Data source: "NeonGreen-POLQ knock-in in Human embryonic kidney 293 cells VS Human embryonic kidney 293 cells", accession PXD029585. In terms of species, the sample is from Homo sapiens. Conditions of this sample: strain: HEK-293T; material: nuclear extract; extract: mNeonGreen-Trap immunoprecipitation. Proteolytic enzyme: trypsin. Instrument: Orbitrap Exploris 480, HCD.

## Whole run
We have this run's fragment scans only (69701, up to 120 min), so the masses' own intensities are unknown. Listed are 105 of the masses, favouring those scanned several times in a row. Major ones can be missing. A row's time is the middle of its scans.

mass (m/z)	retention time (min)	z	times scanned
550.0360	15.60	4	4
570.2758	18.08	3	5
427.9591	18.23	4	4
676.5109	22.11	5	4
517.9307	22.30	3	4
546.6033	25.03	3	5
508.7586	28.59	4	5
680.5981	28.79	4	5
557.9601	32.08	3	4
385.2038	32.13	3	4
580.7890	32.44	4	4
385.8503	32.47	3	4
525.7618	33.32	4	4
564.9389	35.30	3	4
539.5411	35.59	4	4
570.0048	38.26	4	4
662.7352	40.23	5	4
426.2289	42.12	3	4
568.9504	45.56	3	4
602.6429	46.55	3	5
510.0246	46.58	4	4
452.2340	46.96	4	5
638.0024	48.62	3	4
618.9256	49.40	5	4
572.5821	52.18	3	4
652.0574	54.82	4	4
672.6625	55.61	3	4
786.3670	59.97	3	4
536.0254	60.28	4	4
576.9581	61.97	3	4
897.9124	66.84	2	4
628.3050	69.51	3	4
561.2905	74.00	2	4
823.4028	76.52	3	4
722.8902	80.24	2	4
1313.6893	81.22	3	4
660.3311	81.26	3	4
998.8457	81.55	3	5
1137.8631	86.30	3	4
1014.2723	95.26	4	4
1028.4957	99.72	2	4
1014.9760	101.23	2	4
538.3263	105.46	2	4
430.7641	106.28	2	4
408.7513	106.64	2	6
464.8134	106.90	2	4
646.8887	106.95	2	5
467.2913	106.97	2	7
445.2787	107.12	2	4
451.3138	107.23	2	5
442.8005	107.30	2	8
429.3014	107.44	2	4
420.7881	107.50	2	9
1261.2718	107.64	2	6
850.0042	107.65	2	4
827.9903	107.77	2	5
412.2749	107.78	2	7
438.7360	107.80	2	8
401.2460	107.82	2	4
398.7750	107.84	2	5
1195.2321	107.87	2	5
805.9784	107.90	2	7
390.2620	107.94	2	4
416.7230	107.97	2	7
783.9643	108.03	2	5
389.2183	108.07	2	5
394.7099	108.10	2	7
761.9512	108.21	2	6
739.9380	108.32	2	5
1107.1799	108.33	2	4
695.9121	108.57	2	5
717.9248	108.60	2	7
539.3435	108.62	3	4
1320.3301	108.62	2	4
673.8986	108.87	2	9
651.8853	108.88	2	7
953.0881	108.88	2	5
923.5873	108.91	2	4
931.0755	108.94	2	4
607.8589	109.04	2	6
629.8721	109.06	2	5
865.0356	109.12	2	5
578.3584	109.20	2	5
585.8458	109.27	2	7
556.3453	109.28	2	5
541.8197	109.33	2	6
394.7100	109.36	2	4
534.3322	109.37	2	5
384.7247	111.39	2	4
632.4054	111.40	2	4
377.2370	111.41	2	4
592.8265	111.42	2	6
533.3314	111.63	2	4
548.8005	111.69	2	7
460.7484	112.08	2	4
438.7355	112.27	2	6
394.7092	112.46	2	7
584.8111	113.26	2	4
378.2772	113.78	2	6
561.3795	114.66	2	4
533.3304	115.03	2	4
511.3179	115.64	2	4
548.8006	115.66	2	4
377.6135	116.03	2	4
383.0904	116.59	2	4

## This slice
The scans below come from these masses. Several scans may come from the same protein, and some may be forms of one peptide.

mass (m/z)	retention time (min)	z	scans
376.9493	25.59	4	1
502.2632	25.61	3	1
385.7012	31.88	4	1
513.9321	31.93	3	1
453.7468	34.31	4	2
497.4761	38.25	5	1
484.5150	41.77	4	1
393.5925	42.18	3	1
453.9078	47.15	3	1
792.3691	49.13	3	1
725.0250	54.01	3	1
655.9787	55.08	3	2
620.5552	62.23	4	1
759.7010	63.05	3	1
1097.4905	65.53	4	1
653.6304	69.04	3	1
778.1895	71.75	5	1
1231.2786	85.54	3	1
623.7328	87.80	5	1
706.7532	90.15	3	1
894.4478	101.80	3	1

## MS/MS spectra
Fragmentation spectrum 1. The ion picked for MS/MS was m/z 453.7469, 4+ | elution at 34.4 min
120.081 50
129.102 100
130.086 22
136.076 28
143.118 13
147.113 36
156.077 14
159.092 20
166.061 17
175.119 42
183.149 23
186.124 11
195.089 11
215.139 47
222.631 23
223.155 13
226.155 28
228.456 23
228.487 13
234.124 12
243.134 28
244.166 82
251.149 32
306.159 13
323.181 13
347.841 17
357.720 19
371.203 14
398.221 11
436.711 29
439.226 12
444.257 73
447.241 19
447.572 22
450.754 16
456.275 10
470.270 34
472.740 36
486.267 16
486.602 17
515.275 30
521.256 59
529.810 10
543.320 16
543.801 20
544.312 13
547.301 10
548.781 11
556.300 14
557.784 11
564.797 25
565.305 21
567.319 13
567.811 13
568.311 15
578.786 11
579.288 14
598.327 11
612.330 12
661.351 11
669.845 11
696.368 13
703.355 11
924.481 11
Fragment matches: 175.119 -> y1, 444.257 -> y4, 222.631 -> y4++, 543.320 -> y5, 696.368 -> y13++, 578.786 -> b11++, 564.797 -> y11-NH3++, 120.081 -> F immonium, 579.288 -> b11++ M+1
Best match: SPHVVFHGSAHLVPTAR 0.90
Protein: Obscurin-like protein 1 (OBSL1, O75147)

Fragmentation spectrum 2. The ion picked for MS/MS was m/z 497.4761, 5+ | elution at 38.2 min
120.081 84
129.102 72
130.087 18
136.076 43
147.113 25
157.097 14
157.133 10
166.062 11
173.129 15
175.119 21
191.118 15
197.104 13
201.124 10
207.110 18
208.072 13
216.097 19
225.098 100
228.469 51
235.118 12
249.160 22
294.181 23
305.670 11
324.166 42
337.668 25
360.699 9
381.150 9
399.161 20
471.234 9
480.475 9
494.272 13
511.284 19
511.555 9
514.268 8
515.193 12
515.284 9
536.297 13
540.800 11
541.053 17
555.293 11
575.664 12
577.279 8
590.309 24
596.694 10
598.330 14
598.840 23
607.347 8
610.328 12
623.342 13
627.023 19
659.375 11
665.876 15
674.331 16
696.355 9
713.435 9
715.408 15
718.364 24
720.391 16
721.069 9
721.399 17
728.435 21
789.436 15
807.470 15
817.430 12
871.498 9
Fragment matches: 147.113 -> y1, 294.181 -> y2, 623.342 -> y5, 720.391 -> y6, 360.699 -> y6++, 665.876 -> y11++, 715.408 -> y12++, 807.470 -> y14++, 871.498 -> y15++, 627.023 -> y16+++, 659.375 -> y17+++, 225.098 -> b2, 324.166 -> b3, 471.234 -> b9++, 129.102 -> y1-H2O, 130.087 -> y1-NH3, 197.104 -> a2, 120.081 -> F immonium
Best match: SHVPSPHQALVTRPQKPSLEFK 0.99
Protein: Adrenocortical dysplasia protein homolog (ACD, Q96AP0)

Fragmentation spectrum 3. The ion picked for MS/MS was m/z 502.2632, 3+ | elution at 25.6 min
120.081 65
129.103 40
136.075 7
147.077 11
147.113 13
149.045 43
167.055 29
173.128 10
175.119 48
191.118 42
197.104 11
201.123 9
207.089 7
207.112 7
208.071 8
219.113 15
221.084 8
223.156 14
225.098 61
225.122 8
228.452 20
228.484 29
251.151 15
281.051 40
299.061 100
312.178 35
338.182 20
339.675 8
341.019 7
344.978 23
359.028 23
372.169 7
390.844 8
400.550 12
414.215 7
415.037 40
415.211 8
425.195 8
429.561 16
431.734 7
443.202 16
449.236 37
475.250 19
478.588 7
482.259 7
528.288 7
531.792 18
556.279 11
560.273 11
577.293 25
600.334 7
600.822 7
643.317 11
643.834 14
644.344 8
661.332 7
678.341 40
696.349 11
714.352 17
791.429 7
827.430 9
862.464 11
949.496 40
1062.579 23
Fragment matches: 175.119 -> y1, 312.178 -> y2, 449.236 -> y3, 225.122 -> y3++, 577.293 -> y4, 678.341 -> y5, 339.675 -> y5++, 791.429 -> y6, 862.464 -> y7, 431.734 -> y7++, 949.496 -> y8, 475.250 -> y8++, 1062.579 -> y9, 531.792 -> y9++, 400.550 -> y10+++, 643.834 -> y11++, 429.561 -> y11+++, 219.113 -> b2, 443.202 -> b4, 643.317 -> b6, 714.352 -> b7, 827.430 -> b8, 560.273 -> y4-NH3, 425.195 -> b4-H2O, 696.349 -> b7-H2O, 191.118 -> a2, 415.211 -> a4, 173.128 -> int IS-CO, 197.104 -> int SH-CO, 201.123 -> int IS, 207.089 -> int SH-H2O, 223.156 -> int HI-CO, 225.098 -> int SH, 251.151 -> int HI, 338.182 -> int SHI, 120.081 -> F immonium
Best match: AFSHISALTQHHR 0.99
Protein: Zinc finger protein 883 (ZNF883, P0CG24)

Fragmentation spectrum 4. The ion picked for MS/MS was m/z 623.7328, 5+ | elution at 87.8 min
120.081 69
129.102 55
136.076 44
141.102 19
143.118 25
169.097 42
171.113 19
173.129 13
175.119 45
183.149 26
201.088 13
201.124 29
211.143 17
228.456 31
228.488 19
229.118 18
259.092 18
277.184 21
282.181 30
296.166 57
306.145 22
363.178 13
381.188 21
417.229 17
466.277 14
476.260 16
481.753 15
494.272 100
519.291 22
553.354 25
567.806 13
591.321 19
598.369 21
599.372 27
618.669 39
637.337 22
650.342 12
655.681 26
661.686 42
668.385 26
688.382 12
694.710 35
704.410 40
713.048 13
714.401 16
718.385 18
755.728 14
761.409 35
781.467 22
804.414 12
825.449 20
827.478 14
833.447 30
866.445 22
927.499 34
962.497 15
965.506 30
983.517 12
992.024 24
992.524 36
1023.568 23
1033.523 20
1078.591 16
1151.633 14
Fragment matches: 175.119 -> y1, 553.354 -> y4, 277.184 -> y4++, 668.385 -> y5, 781.467 -> y6, 1023.568 -> y8, 1151.633 -> y9, 761.409 -> y12++, 825.449 -> y13++, 927.499 -> y15++, 618.669 -> y15+++, 992.024 -> y16++, 661.686 -> y16+++, 694.710 -> y17+++, 718.385 -> y18+++, 804.414 -> y20+++, 381.188 -> b4, 494.272 -> b5, 591.321 -> b6, 296.166 -> b6++, 704.410 -> b7, 833.447 -> b8, 417.229 -> b8++, 962.497 -> b9, 481.753 -> b9++, 1033.523 -> b10, 567.806 -> y9-NH3++, 688.382 -> y11-NH3++, 983.517 -> y16-NH3++, 363.178 -> b4-H2O, 476.260 -> b5-H2O, 466.277 -> a5, 143.118 -> int AV-CO, 171.113 -> int AV, 183.149 -> int LP-CO, 201.088 -> int EA, 201.124 -> int VE-CO, 211.143 -> int LP, 229.118 -> int VE, 259.092 -> int EE, 120.081 -> F immonium, 992.524 -> y16++ M+1
Best match: GHSVLPLEEAVEGFKEQIQNQLDHLKR 0.99
Protein: Zinc finger protein RFP (TRIM27, P14373)

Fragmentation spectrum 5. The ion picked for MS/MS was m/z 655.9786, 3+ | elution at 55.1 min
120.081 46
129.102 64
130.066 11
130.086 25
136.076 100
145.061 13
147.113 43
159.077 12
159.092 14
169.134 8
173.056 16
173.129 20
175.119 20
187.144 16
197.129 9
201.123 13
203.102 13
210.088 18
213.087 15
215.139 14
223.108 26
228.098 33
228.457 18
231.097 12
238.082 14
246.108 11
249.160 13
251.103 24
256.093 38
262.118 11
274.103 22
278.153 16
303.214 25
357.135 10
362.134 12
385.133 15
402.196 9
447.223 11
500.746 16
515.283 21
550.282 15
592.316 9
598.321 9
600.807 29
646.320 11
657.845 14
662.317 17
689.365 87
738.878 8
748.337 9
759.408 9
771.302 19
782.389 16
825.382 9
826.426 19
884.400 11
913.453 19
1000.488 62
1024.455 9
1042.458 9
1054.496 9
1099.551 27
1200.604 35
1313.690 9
Fragment matches: 147.113 -> y1, 278.153 -> y2, 592.316 -> y5, 689.365 -> y6, 826.426 -> y7, 913.453 -> y8, 1000.488 -> y9, 500.746 -> y9++, 1099.551 -> y10, 550.282 -> y10++, 1200.604 -> y11, 600.807 -> y11++, 1313.690 -> y12, 738.878 -> y13++, 782.389 -> y14++, 173.056 -> b2, 274.103 -> b3, 129.102 -> y1-H2O, 130.086 -> y1-NH3, 256.093 -> b3-H2O, 385.133 -> b4-H2O, 145.061 -> a2, 246.108 -> a3, 159.077 -> int GT, 173.129 -> int TV-CO, 187.144 -> int LT-CO, 197.129 -> int LT-H2O, 201.123 -> int TV, 203.102 -> int TE-CO, 213.087 -> int TE-H2O, 215.139 -> int LT, 223.108 -> int SY-CO, 231.097 -> int TE, 251.103 -> int SY, 136.076 -> Y immonium
Best match: DGTESYLTVSSHPNSLMK 0.99
Protein: Serine/threonine-protein kinase PLK1 (PLK1, P53350)

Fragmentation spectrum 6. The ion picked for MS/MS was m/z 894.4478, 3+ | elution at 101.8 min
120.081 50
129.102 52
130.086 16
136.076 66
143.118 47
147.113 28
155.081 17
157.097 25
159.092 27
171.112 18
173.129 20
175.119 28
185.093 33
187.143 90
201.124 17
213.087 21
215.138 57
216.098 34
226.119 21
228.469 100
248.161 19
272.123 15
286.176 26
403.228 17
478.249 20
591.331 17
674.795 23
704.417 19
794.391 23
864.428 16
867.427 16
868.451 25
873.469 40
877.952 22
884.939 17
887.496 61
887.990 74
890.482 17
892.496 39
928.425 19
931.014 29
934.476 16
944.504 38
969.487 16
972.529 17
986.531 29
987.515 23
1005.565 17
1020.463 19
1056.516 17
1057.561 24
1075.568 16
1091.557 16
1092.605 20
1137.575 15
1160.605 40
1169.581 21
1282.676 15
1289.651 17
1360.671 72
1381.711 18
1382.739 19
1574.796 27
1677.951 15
Fragment matches: 147.113 -> y1, 248.161 -> y2, 478.249 -> y4, 591.331 -> y5, 704.417 -> y6, 892.496 -> y8, 1005.565 -> y9, 1092.605 -> y10, 171.112 -> b2, 129.102 -> y1-H2O, 130.086 -> y1-NH3, 1075.568 -> y10-NH3, 143.118 -> a2
Best match: AVPDMLKDMATETDASLSTLLTETK 0.90
Protein: Tudor and KH domain-containing protein (TDRKH, Q9Y2W6)

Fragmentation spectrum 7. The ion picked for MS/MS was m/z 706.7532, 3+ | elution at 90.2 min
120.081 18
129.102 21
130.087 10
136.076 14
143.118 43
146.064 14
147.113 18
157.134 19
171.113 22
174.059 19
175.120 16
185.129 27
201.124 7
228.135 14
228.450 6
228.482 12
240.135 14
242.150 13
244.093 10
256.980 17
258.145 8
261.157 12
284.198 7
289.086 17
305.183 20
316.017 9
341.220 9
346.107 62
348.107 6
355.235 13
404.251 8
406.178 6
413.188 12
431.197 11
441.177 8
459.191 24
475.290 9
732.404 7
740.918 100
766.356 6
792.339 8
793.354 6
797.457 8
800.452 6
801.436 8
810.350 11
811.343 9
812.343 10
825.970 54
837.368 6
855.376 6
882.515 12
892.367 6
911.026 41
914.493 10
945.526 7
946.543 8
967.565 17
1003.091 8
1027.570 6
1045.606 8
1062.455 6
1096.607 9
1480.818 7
Fragment matches: 175.120 -> y1, 1480.818 -> y13, 740.918 -> y13++, 797.457 -> y14++, 825.970 -> y15++, 882.515 -> y16++, 911.026 -> y17++, 967.565 -> y18++, 1003.091 -> y19++, 185.129 -> b2, 355.235 -> b4, 732.404 -> y13-NH3++, 157.134 -> a2, 228.135 -> int GLG, 242.150 -> int ALG, 284.198 -> int LGL, 341.220 -> int LGLG, 136.076 -> Y immonium
Best match: IALGLGIPASATVAYILYRR 0.90
Protein: Tudor and KH domain-containing protein (TDRKH, Q9Y2W6)

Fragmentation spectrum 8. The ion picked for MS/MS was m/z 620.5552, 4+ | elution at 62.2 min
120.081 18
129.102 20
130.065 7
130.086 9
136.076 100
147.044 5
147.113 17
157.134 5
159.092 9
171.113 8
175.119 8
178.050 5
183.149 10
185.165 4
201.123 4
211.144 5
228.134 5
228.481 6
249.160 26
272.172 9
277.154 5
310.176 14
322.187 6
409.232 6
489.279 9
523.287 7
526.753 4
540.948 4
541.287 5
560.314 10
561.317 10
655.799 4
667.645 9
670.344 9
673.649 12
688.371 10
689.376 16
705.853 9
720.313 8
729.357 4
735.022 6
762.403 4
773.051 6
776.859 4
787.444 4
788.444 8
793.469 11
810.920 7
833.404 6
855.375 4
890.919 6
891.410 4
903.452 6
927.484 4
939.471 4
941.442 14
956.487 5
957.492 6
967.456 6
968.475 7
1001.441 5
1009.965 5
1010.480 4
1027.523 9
Fragment matches: 147.113 -> y1, 310.176 -> y2, 526.753 -> y8++, 655.799 -> y10++, 720.313 -> y11++, 776.859 -> y12++, 833.404 -> y13++, 890.919 -> y14++, 941.442 -> y15++, 1009.965 -> y16++, 673.649 -> y16+++, 735.022 -> y18+++, 277.154 -> b2, 927.484 -> b8, 956.487 -> b16++, 129.102 -> y1-H2O, 130.086 -> y1-NH3, 249.160 -> a2, 322.187 -> int ALH, 136.076 -> Y immonium
Best match: YLALHTDLLEEEARQEEEYK 0.99
Protein: Splicing factor, suppressor of white-apricot homolog (SFSWAP, Q12872)

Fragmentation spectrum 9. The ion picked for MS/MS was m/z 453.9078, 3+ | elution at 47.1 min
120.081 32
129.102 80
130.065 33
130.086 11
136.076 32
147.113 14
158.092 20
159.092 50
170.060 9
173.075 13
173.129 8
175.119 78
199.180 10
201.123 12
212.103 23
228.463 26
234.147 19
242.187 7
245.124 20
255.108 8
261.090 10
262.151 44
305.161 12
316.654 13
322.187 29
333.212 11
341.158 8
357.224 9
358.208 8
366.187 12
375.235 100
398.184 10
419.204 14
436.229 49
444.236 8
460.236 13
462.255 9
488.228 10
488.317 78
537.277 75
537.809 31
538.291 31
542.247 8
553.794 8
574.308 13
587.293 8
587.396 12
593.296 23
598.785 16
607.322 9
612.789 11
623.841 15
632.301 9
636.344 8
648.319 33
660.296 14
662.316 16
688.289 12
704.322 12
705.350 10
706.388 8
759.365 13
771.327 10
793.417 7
Fragment matches: 147.113 -> y1, 234.147 -> y2, 333.212 -> y3, 462.255 -> y4, 593.296 -> y5, 242.187 -> b2, 129.102 -> y1-H2O, 130.086 -> y1-NH3, 704.322 -> y6-NH3, 598.785 -> b10-NH3++, 159.092 -> W immonium
Best match: KLPNWQMEVSK 0.90

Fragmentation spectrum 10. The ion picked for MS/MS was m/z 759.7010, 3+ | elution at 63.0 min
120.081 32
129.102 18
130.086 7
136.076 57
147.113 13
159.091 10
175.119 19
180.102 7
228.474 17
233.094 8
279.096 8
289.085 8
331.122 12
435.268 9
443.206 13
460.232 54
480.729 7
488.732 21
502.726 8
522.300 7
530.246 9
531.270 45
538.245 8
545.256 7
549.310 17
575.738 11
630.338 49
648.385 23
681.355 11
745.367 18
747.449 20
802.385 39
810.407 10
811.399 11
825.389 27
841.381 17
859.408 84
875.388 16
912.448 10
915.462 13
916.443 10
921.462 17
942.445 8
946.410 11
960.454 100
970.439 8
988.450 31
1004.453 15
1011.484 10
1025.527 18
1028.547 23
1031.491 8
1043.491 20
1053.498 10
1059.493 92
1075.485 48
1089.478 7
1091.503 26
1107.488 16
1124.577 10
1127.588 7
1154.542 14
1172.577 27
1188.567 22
Fragment matches: 175.119 -> y1, 915.462 -> y7, 1028.547 -> y8, 921.462 -> y15++, 289.085 -> b2, 575.738 -> b9++, 120.081 -> F immonium
Best match: (ac)-MDFPQHSQHVLEQLNQQR 0.90
Protein: Zinc finger and BTB domain-containing protein 17 (ZBTB17, Q13105)
Apparently also in the isolation window: GAHGIIVVYDVTDQESYANVK (3+), giving 147.113 -> y1, 549.310 -> b6, 648.385 -> b7, 681.355 -> y6, 747.449 -> b8

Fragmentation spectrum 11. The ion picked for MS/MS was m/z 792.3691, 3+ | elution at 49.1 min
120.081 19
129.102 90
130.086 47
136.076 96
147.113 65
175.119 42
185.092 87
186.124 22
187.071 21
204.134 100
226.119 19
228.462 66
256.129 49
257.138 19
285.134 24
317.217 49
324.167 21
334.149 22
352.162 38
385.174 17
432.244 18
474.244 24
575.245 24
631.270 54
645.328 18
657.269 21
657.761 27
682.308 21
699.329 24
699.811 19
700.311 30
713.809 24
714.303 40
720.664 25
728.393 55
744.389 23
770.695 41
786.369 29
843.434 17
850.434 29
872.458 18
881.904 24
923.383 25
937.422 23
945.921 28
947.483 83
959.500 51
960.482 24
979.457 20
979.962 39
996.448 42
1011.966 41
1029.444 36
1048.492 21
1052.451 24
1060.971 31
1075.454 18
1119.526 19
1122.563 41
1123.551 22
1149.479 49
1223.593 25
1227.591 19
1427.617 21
Fragment matches: 147.113 -> y1, 204.134 -> y2, 317.217 -> y3, 432.244 -> y4, 850.434 -> y8, 947.483 -> y9, 474.244 -> y9++, 352.162 -> b3, 129.102 -> y1-H2O, 130.086 -> y1-NH3, 186.124 -> y2-H2O, 334.149 -> b3-H2O, 324.167 -> a3, 786.369 -> parent-H2O+++, 631.270 -> int PPSYAD, 136.076 -> Y immonium
Best match: (ac)-ATHGQTCARPM(ox)CIPPSYADLGK 0.90
Protein: Non-selective voltage-gated ion channel VDAC2 (VDAC2, P45880)

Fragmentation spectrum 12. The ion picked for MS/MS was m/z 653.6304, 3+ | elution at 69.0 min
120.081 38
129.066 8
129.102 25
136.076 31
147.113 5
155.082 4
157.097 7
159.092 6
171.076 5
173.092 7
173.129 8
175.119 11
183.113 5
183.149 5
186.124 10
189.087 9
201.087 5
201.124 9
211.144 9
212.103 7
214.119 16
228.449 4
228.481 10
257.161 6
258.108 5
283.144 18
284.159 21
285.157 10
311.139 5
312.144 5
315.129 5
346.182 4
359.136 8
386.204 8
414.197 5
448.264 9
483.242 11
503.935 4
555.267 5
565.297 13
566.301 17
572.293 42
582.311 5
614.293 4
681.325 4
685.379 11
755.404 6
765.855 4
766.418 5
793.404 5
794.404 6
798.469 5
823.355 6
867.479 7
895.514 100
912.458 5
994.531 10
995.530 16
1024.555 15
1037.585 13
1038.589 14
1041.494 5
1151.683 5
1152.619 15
Fragment matches: 175.119 -> y1, 912.458 -> y7, 1041.494 -> y8, 614.293 -> y9++, 823.355 -> y13++, 201.087 -> b2, 173.092 -> a2, 120.081 -> F immonium, 159.092 -> W immonium
Best match: EALDTSDWEEKEFGFR 0.90
Protein: Adrenocortical dysplasia protein homolog (ACD, Q96AP0)

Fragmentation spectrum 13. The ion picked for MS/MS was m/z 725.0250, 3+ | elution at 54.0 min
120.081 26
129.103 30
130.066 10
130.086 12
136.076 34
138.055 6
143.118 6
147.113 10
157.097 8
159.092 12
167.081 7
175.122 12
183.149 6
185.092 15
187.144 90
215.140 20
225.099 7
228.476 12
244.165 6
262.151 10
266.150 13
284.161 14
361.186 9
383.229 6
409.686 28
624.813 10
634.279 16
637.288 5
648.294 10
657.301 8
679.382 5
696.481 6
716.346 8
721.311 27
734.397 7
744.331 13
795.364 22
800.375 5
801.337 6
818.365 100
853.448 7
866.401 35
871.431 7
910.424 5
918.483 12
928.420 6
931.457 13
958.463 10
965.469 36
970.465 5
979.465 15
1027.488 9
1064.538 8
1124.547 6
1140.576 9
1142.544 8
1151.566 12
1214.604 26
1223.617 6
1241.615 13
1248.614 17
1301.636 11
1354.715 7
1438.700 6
Fragment matches: nothing assigned
Best match: no reliable match
Several fragments fit a peptide of similar m/z: TTPSVVAFTADGER (2+), giving 361.186 -> y3, 648.294 -> y6, 795.364 -> y7, 866.401 -> y8, 965.469 -> y9, 1064.538 -> y10, 1151.566 -> y11, 1248.614 -> y12

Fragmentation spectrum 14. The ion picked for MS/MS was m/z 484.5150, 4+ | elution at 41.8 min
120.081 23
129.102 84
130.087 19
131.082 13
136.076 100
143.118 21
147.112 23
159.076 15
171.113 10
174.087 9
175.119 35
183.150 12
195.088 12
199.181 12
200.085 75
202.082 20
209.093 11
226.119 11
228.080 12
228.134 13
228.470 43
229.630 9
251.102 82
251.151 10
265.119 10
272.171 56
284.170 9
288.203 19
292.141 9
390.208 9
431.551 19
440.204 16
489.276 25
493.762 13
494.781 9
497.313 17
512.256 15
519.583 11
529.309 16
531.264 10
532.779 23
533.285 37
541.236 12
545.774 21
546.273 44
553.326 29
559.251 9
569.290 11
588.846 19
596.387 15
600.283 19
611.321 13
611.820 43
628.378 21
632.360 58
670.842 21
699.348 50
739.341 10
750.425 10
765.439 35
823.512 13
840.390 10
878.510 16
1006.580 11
Fragment matches: 175.119 -> y1, 272.171 -> y2, 529.309 -> y4, 628.378 -> y5, 765.439 -> y6, 1006.580 -> y8, 553.326 -> y9++, 588.846 -> y10++, 632.360 -> y11++, 202.082 -> b2, 559.251 -> b6, 541.236 -> b6-H2O, 174.087 -> a2
Best match: NSAGQTLSAVQLHVKEPR 0.99
Protein: Obscurin-like protein 1 (OBSL1, O75147)

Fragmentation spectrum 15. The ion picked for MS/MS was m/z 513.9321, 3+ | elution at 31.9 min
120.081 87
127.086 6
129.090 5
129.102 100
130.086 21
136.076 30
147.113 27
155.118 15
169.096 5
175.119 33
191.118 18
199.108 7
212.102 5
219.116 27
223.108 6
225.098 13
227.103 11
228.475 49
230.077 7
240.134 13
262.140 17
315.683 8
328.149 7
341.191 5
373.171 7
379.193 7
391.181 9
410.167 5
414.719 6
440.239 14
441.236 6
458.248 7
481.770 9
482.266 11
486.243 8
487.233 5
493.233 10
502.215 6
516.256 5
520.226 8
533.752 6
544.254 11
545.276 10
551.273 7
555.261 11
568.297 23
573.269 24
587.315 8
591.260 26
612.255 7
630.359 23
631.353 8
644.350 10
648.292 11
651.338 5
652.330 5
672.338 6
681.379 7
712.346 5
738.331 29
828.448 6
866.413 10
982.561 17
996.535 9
Fragment matches: 175.119 -> y1, 440.239 -> y3, 568.297 -> y4, 681.379 -> y5, 341.191 -> y5++, 828.448 -> y6, 414.719 -> y6++, 996.535 -> y8, 219.116 -> b2, 544.254 -> b5, 712.346 -> b7, 551.273 -> y4-NH3, 652.330 -> y11-H2O++, 191.118 -> a2, 516.256 -> a5, 120.081 -> F immonium
Best match: AFSHTPAFIQHQR 0.99
Protein: Zinc finger protein 883 (ZNF883, P0CG24)
Apparently also in the isolation window: M(ox)VNDAEKFAEEDK (3+), giving 147.113 -> y1, 262.140 -> y2, 391.181 -> y3, 520.226 -> y4, 591.260 -> y5, 738.331 -> y6

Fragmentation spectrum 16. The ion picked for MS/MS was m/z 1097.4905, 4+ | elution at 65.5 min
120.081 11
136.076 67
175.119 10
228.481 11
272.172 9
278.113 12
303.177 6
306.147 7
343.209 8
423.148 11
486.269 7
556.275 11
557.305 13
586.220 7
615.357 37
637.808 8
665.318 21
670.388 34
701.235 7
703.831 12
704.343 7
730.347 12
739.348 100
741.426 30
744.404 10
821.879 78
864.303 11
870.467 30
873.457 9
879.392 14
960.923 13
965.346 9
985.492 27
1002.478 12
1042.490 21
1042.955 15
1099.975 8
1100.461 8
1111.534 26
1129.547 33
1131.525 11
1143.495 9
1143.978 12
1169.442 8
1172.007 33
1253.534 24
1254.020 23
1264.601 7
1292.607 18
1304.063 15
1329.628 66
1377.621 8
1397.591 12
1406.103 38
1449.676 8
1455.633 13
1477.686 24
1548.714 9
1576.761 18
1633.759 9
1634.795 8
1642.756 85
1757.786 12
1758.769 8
Fragment matches: 175.119 -> y1, 303.177 -> y2, 615.357 -> y5, 744.404 -> y6, 1002.478 -> y8, 1131.525 -> y9, 1329.628 -> y11, 665.318 -> y11++, 1642.756 -> y14, 821.879 -> y14++, 1757.786 -> y15, 879.392 -> y15++, 960.923 -> y16++, 1099.975 -> y18++, 1143.495 -> y19++, 1172.007 -> y20++, 1253.534 -> y21++, 1304.063 -> y22++, 1406.103 -> y24++, 1455.633 -> y25++, 486.269 -> b4, 557.305 -> b5, 670.388 -> b6, 741.426 -> b7, 870.467 -> b8, 985.492 -> b9, 1129.547 -> b11, 1292.607 -> b12, 703.831 -> b13++, 1477.686 -> b14, 739.348 -> b14++, 1576.761 -> b15, 1633.759 -> b16, 1397.591 -> y24-NH3++, 1111.534 -> b11-H2O, 556.275 -> b11-H2O++, 637.808 -> b12-H2O++, 730.347 -> b14-H2O++, 1042.490 -> b20-H2O++, 278.113 -> int YN, 306.147 -> int GFT, 423.148 -> int DGSY, 120.081 -> F immonium, 136.076 -> Y immonium
Best match: RLSEALAEDGSYNAVGFTYGSDYYDPSEPTEEEEPSKQR 0.99
Protein: Splicing factor, suppressor of white-apricot homolog (SFSWAP, Q12872)

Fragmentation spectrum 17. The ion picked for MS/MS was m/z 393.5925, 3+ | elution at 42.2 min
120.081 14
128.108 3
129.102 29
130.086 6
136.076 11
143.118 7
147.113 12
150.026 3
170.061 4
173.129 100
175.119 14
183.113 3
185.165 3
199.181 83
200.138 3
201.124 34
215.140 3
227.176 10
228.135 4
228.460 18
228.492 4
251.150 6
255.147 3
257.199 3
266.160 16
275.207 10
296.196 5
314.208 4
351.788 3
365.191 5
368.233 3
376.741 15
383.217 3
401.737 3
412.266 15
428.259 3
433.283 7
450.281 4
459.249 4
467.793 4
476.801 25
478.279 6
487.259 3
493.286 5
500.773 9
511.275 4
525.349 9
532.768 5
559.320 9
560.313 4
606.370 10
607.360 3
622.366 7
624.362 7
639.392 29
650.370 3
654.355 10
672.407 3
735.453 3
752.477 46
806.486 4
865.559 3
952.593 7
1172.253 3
Fragment matches: 147.113 -> y1, 275.207 -> y2, 412.266 -> y3, 525.349 -> y4, 639.392 -> y5, 752.477 -> y6, 376.741 -> y6++, 865.559 -> y7, 433.283 -> y7++, 952.593 -> y8, 476.801 -> y8++, 227.176 -> b2, 314.208 -> b3, 129.102 -> y1-H2O, 130.086 -> y1-NH3, 257.199 -> y2-H2O, 622.366 -> y5-NH3, 735.453 -> y6-NH3, 368.233 -> y6-NH3++, 467.793 -> y8-H2O++, 296.196 -> b3-H2O, 199.181 -> a2, 173.129 -> int IS-CO, 183.113 -> int IS-H2O, 200.138 -> int LN-CO, 201.124 -> int IS, 228.135 -> int LN, 251.150 -> int LH, 266.160 -> int HK, 365.191 -> int NLH, 478.279 -> int LNLH, 493.286 -> int NLHK
Best match: LISLLNLHKK 0.99
Protein: Zinc finger and BTB domain-containing protein 17 (ZBTB17, Q13105)

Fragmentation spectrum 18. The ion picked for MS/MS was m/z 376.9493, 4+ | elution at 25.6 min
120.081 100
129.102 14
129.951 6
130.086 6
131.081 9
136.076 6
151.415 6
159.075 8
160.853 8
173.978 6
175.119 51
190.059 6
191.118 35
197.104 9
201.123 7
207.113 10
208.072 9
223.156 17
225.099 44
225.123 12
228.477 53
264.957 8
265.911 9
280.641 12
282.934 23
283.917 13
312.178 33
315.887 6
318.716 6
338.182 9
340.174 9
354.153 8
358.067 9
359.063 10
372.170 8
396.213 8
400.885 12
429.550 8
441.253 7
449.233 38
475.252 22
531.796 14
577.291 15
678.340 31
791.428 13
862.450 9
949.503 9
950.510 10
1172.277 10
Same neutral mass as scan 3, in a different charge state and at about the same time. Recurring here: that scan's y3++, y4, y5, y6, y7, y8, y8++ and y9++.
Fragment matches: 175.119 -> y1, 312.178 -> y2, 449.233 -> y3, 225.123 -> y3++, 577.291 -> y4, 678.340 -> y5, 791.428 -> y6, 396.213 -> y6++, 862.450 -> y7, 949.503 -> y8, 475.252 -> y8++, 531.796 -> y9++, 280.641 -> y4-NH3++, 191.118 -> a2, 131.081 -> int SA-CO, 159.075 -> int SA, 197.104 -> int SH-CO, 201.123 -> int IS, 225.099 -> int SH, 338.182 -> int SHI, 120.081 -> F immonium, 950.510 -> y8 M+1
Best match: AFSHISALTQHHR 0.99
Protein: Zinc finger protein 883 (ZNF883, P0CG24)

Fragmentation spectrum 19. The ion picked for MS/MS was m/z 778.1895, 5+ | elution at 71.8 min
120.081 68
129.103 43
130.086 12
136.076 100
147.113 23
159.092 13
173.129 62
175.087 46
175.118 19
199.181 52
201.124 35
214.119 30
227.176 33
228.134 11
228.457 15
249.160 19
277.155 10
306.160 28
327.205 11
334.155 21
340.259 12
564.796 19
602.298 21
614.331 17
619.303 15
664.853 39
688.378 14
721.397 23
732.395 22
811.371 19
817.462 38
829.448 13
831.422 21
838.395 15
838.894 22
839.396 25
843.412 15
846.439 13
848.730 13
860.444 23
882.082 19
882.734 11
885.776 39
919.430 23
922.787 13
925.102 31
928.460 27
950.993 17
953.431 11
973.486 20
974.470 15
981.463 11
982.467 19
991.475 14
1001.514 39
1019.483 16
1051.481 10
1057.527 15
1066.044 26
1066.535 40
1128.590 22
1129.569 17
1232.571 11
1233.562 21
Fragment matches: 147.113 -> y1, 817.462 -> y7, 1128.590 -> y10, 564.796 -> y10++, 614.331 -> y11++, 664.853 -> y12++, 721.397 -> y13++, 846.439 -> y15++, 831.422 -> y22+++, 885.776 -> y23+++, 928.460 -> y24+++, 227.176 -> b2, 340.259 -> b3, 732.395 -> b6, 991.475 -> b9, 129.103 -> y1-H2O, 130.086 -> y1-NH3, 974.470 -> b17-H2O++, 199.181 -> a2, 136.076 -> Y immonium
Best match: LILYNDGDSLQYIERDGTESYLTVSSHPNSLMKK 0.90
Protein: Serine/threonine-protein kinase PLK1 (PLK1, P53350)

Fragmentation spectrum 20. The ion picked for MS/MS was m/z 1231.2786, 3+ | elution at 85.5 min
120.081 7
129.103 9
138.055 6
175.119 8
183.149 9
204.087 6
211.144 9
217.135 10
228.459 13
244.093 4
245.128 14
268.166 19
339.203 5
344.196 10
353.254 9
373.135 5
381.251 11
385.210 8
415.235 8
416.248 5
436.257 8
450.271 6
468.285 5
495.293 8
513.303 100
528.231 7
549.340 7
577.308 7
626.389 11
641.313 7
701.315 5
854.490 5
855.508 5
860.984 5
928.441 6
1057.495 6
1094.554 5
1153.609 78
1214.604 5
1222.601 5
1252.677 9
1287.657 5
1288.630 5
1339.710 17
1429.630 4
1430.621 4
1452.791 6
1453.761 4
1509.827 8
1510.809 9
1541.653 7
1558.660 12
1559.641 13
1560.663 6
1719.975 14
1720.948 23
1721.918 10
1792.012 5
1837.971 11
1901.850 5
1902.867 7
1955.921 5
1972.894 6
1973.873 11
Fragment matches: 416.248 -> y4, 513.303 -> y5, 626.389 -> y6, 854.490 -> y8, 1153.609 -> y11, 577.308 -> y11++, 1252.677 -> y12, 1339.710 -> y13, 1452.791 -> y14, 1509.827 -> y15, 1719.975 -> y17, 701.315 -> b6, 928.441 -> b8, 1057.495 -> b9, 1429.630 -> b12, 1558.660 -> b13, 1901.850 -> b16, 1972.894 -> b17, 129.103 -> y1-H2O, 495.293 -> y5-H2O, 1541.653 -> b13-NH3, 344.196 -> a3, 183.149 -> int PL-CO, 211.144 -> int PL, 217.135 -> int PF-CO, 244.093 -> int NE, 245.128 -> int PF, 268.166 -> int VAP, 339.203 -> int APLG, 373.135 -> int EEN, 381.251 -> int VAPL, 415.235 -> int PFVA, 468.285 -> int PLGLS, 528.231 -> int PSDVE, 641.313 -> int PSDVEL, 120.081 -> F immonium, 1430.621 -> b12 M+1, 1902.867 -> b16 M+1
Best match: EKNEAENLEENEEPFVAPLGLSVPSDVELPPTAK 0.90
Protein: Splicing factor, suppressor of white-apricot homolog (SFSWAP, Q12872)

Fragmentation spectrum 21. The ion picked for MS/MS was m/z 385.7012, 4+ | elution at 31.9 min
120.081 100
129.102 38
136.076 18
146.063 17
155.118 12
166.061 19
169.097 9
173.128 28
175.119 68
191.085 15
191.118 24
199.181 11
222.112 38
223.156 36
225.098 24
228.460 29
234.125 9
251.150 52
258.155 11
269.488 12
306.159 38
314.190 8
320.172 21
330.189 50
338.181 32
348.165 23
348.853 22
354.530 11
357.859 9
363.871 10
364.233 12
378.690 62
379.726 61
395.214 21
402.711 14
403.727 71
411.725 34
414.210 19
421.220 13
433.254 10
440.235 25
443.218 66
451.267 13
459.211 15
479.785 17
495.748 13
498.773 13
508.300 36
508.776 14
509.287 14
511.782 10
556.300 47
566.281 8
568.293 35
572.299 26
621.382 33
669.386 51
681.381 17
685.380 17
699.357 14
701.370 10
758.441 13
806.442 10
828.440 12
The same neutral mass as scan 15, in a different charge state and at about the same time. Recurring here: scan 15's y1, y3, y4, y5 and y6.
Fragment matches: 175.119 -> y1, 440.235 -> y3, 568.293 -> y4, 681.381 -> y5, 828.440 -> y6, 498.773 -> y8++, 191.118 -> a2, 120.081 -> F immonium
Best match: AFSHTPAFIQHQR 0.99
Protein: Zinc finger protein 883 (ZNF883, P0CG24)
Apparently also in the isolation window: M(ox)SIHLIHMR (3+), giving 306.159 -> y2, 443.218 -> y3, 556.300 -> y4, 669.386 -> y5, 806.442 -> y6

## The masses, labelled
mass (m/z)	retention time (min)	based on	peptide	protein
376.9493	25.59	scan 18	AFSHISALTQHHR	ZNF883
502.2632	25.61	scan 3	AFSHISALTQHHR	ZNF883
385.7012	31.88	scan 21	AFSHTPAFIQHQR	ZNF883
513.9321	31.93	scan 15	AFSHTPAFIQHQR	ZNF883
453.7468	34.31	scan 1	SPHVVFHGSAHLVPTAR	OBSL1
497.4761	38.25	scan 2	SHVPSPHQALVTRPQKPSLEFK	ACD
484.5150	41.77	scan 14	NSAGQTLSAVQLHVKEPR	OBSL1
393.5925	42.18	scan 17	LISLLNLHKK	ZBTB17
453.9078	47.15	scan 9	KLPNWQMEVSK	-
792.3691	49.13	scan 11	(ac)-ATHGQTCARPM(ox)CIPPSYADLGK	VDAC2
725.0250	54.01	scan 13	unlabelled	-
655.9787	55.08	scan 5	DGTESYLTVSSHPNSLMK	PLK1
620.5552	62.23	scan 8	YLALHTDLLEEEARQEEEYK	SFSWAP
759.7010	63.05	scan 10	(ac)-MDFPQHSQHVLEQLNQQR	ZBTB17
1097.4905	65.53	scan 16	RLSEALAEDGSYNAVGFTYGSDYYDPSEPTEEEEPSKQR	SFSWAP
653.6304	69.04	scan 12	EALDTSDWEEKEFGFR	ACD
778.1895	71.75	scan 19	LILYNDGDSLQYIERDGTESYLTVSSHPNSLMKK	PLK1
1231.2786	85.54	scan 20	EKNEAENLEENEEPFVAPLGLSVPSDVELPPTAK	SFSWAP
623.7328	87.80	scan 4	GHSVLPLEEAVEGFKEQIQNQLDHLKR	TRIM27
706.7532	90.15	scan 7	IALGLGIPASATVAYILYRR	TDRKH
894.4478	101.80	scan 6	AVPDMLKDMATETDASLSTLLTETK	TDRKH

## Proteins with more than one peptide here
- Scans 1 and 14: 2 peptides of Obscurin-like protein 1 (OBSL1, O75147). These scans cover residues 323-340 and 601-617 of its 1896 residues.
- Scans 2 and 12: 2 peptides of Adrenocortical dysplasia protein homolog (ACD, Q96AP0). These scans cover residues 74-89 and 352-373 of its 458 residues.
- Scans 3, 15, 18 and 21: 2 peptides of Zinc finger protein 883 (ZNF883, P0CG24). These scans cover residues 133-145 and 217-229 of its 379 residues.
- Scans 5 and 19: 2 peptides of Serine/threonine-protein kinase PLK1 (PLK1, P53350). These scans cover residues 442-475 of its 603 residues.
- Scans 6 and 7: 2 peptides of Tudor and KH domain-containing protein (TDRKH, Q9Y2W6). These scans cover residues 17-36 and 504-528 of its 561 residues.
- Scans 8, 16 and 20: 3 peptides of Splicing factor, suppressor of white-apricot homolog (SFSWAP, Q12872). These scans cover residues 115-207 of its 951 residues.
- Scans 10 and 17: 2 peptides of Zinc finger and BTB domain-containing protein 17 (ZBTB17, Q13105). These scans cover residues 1-18 and 373-382 of its 803 residues.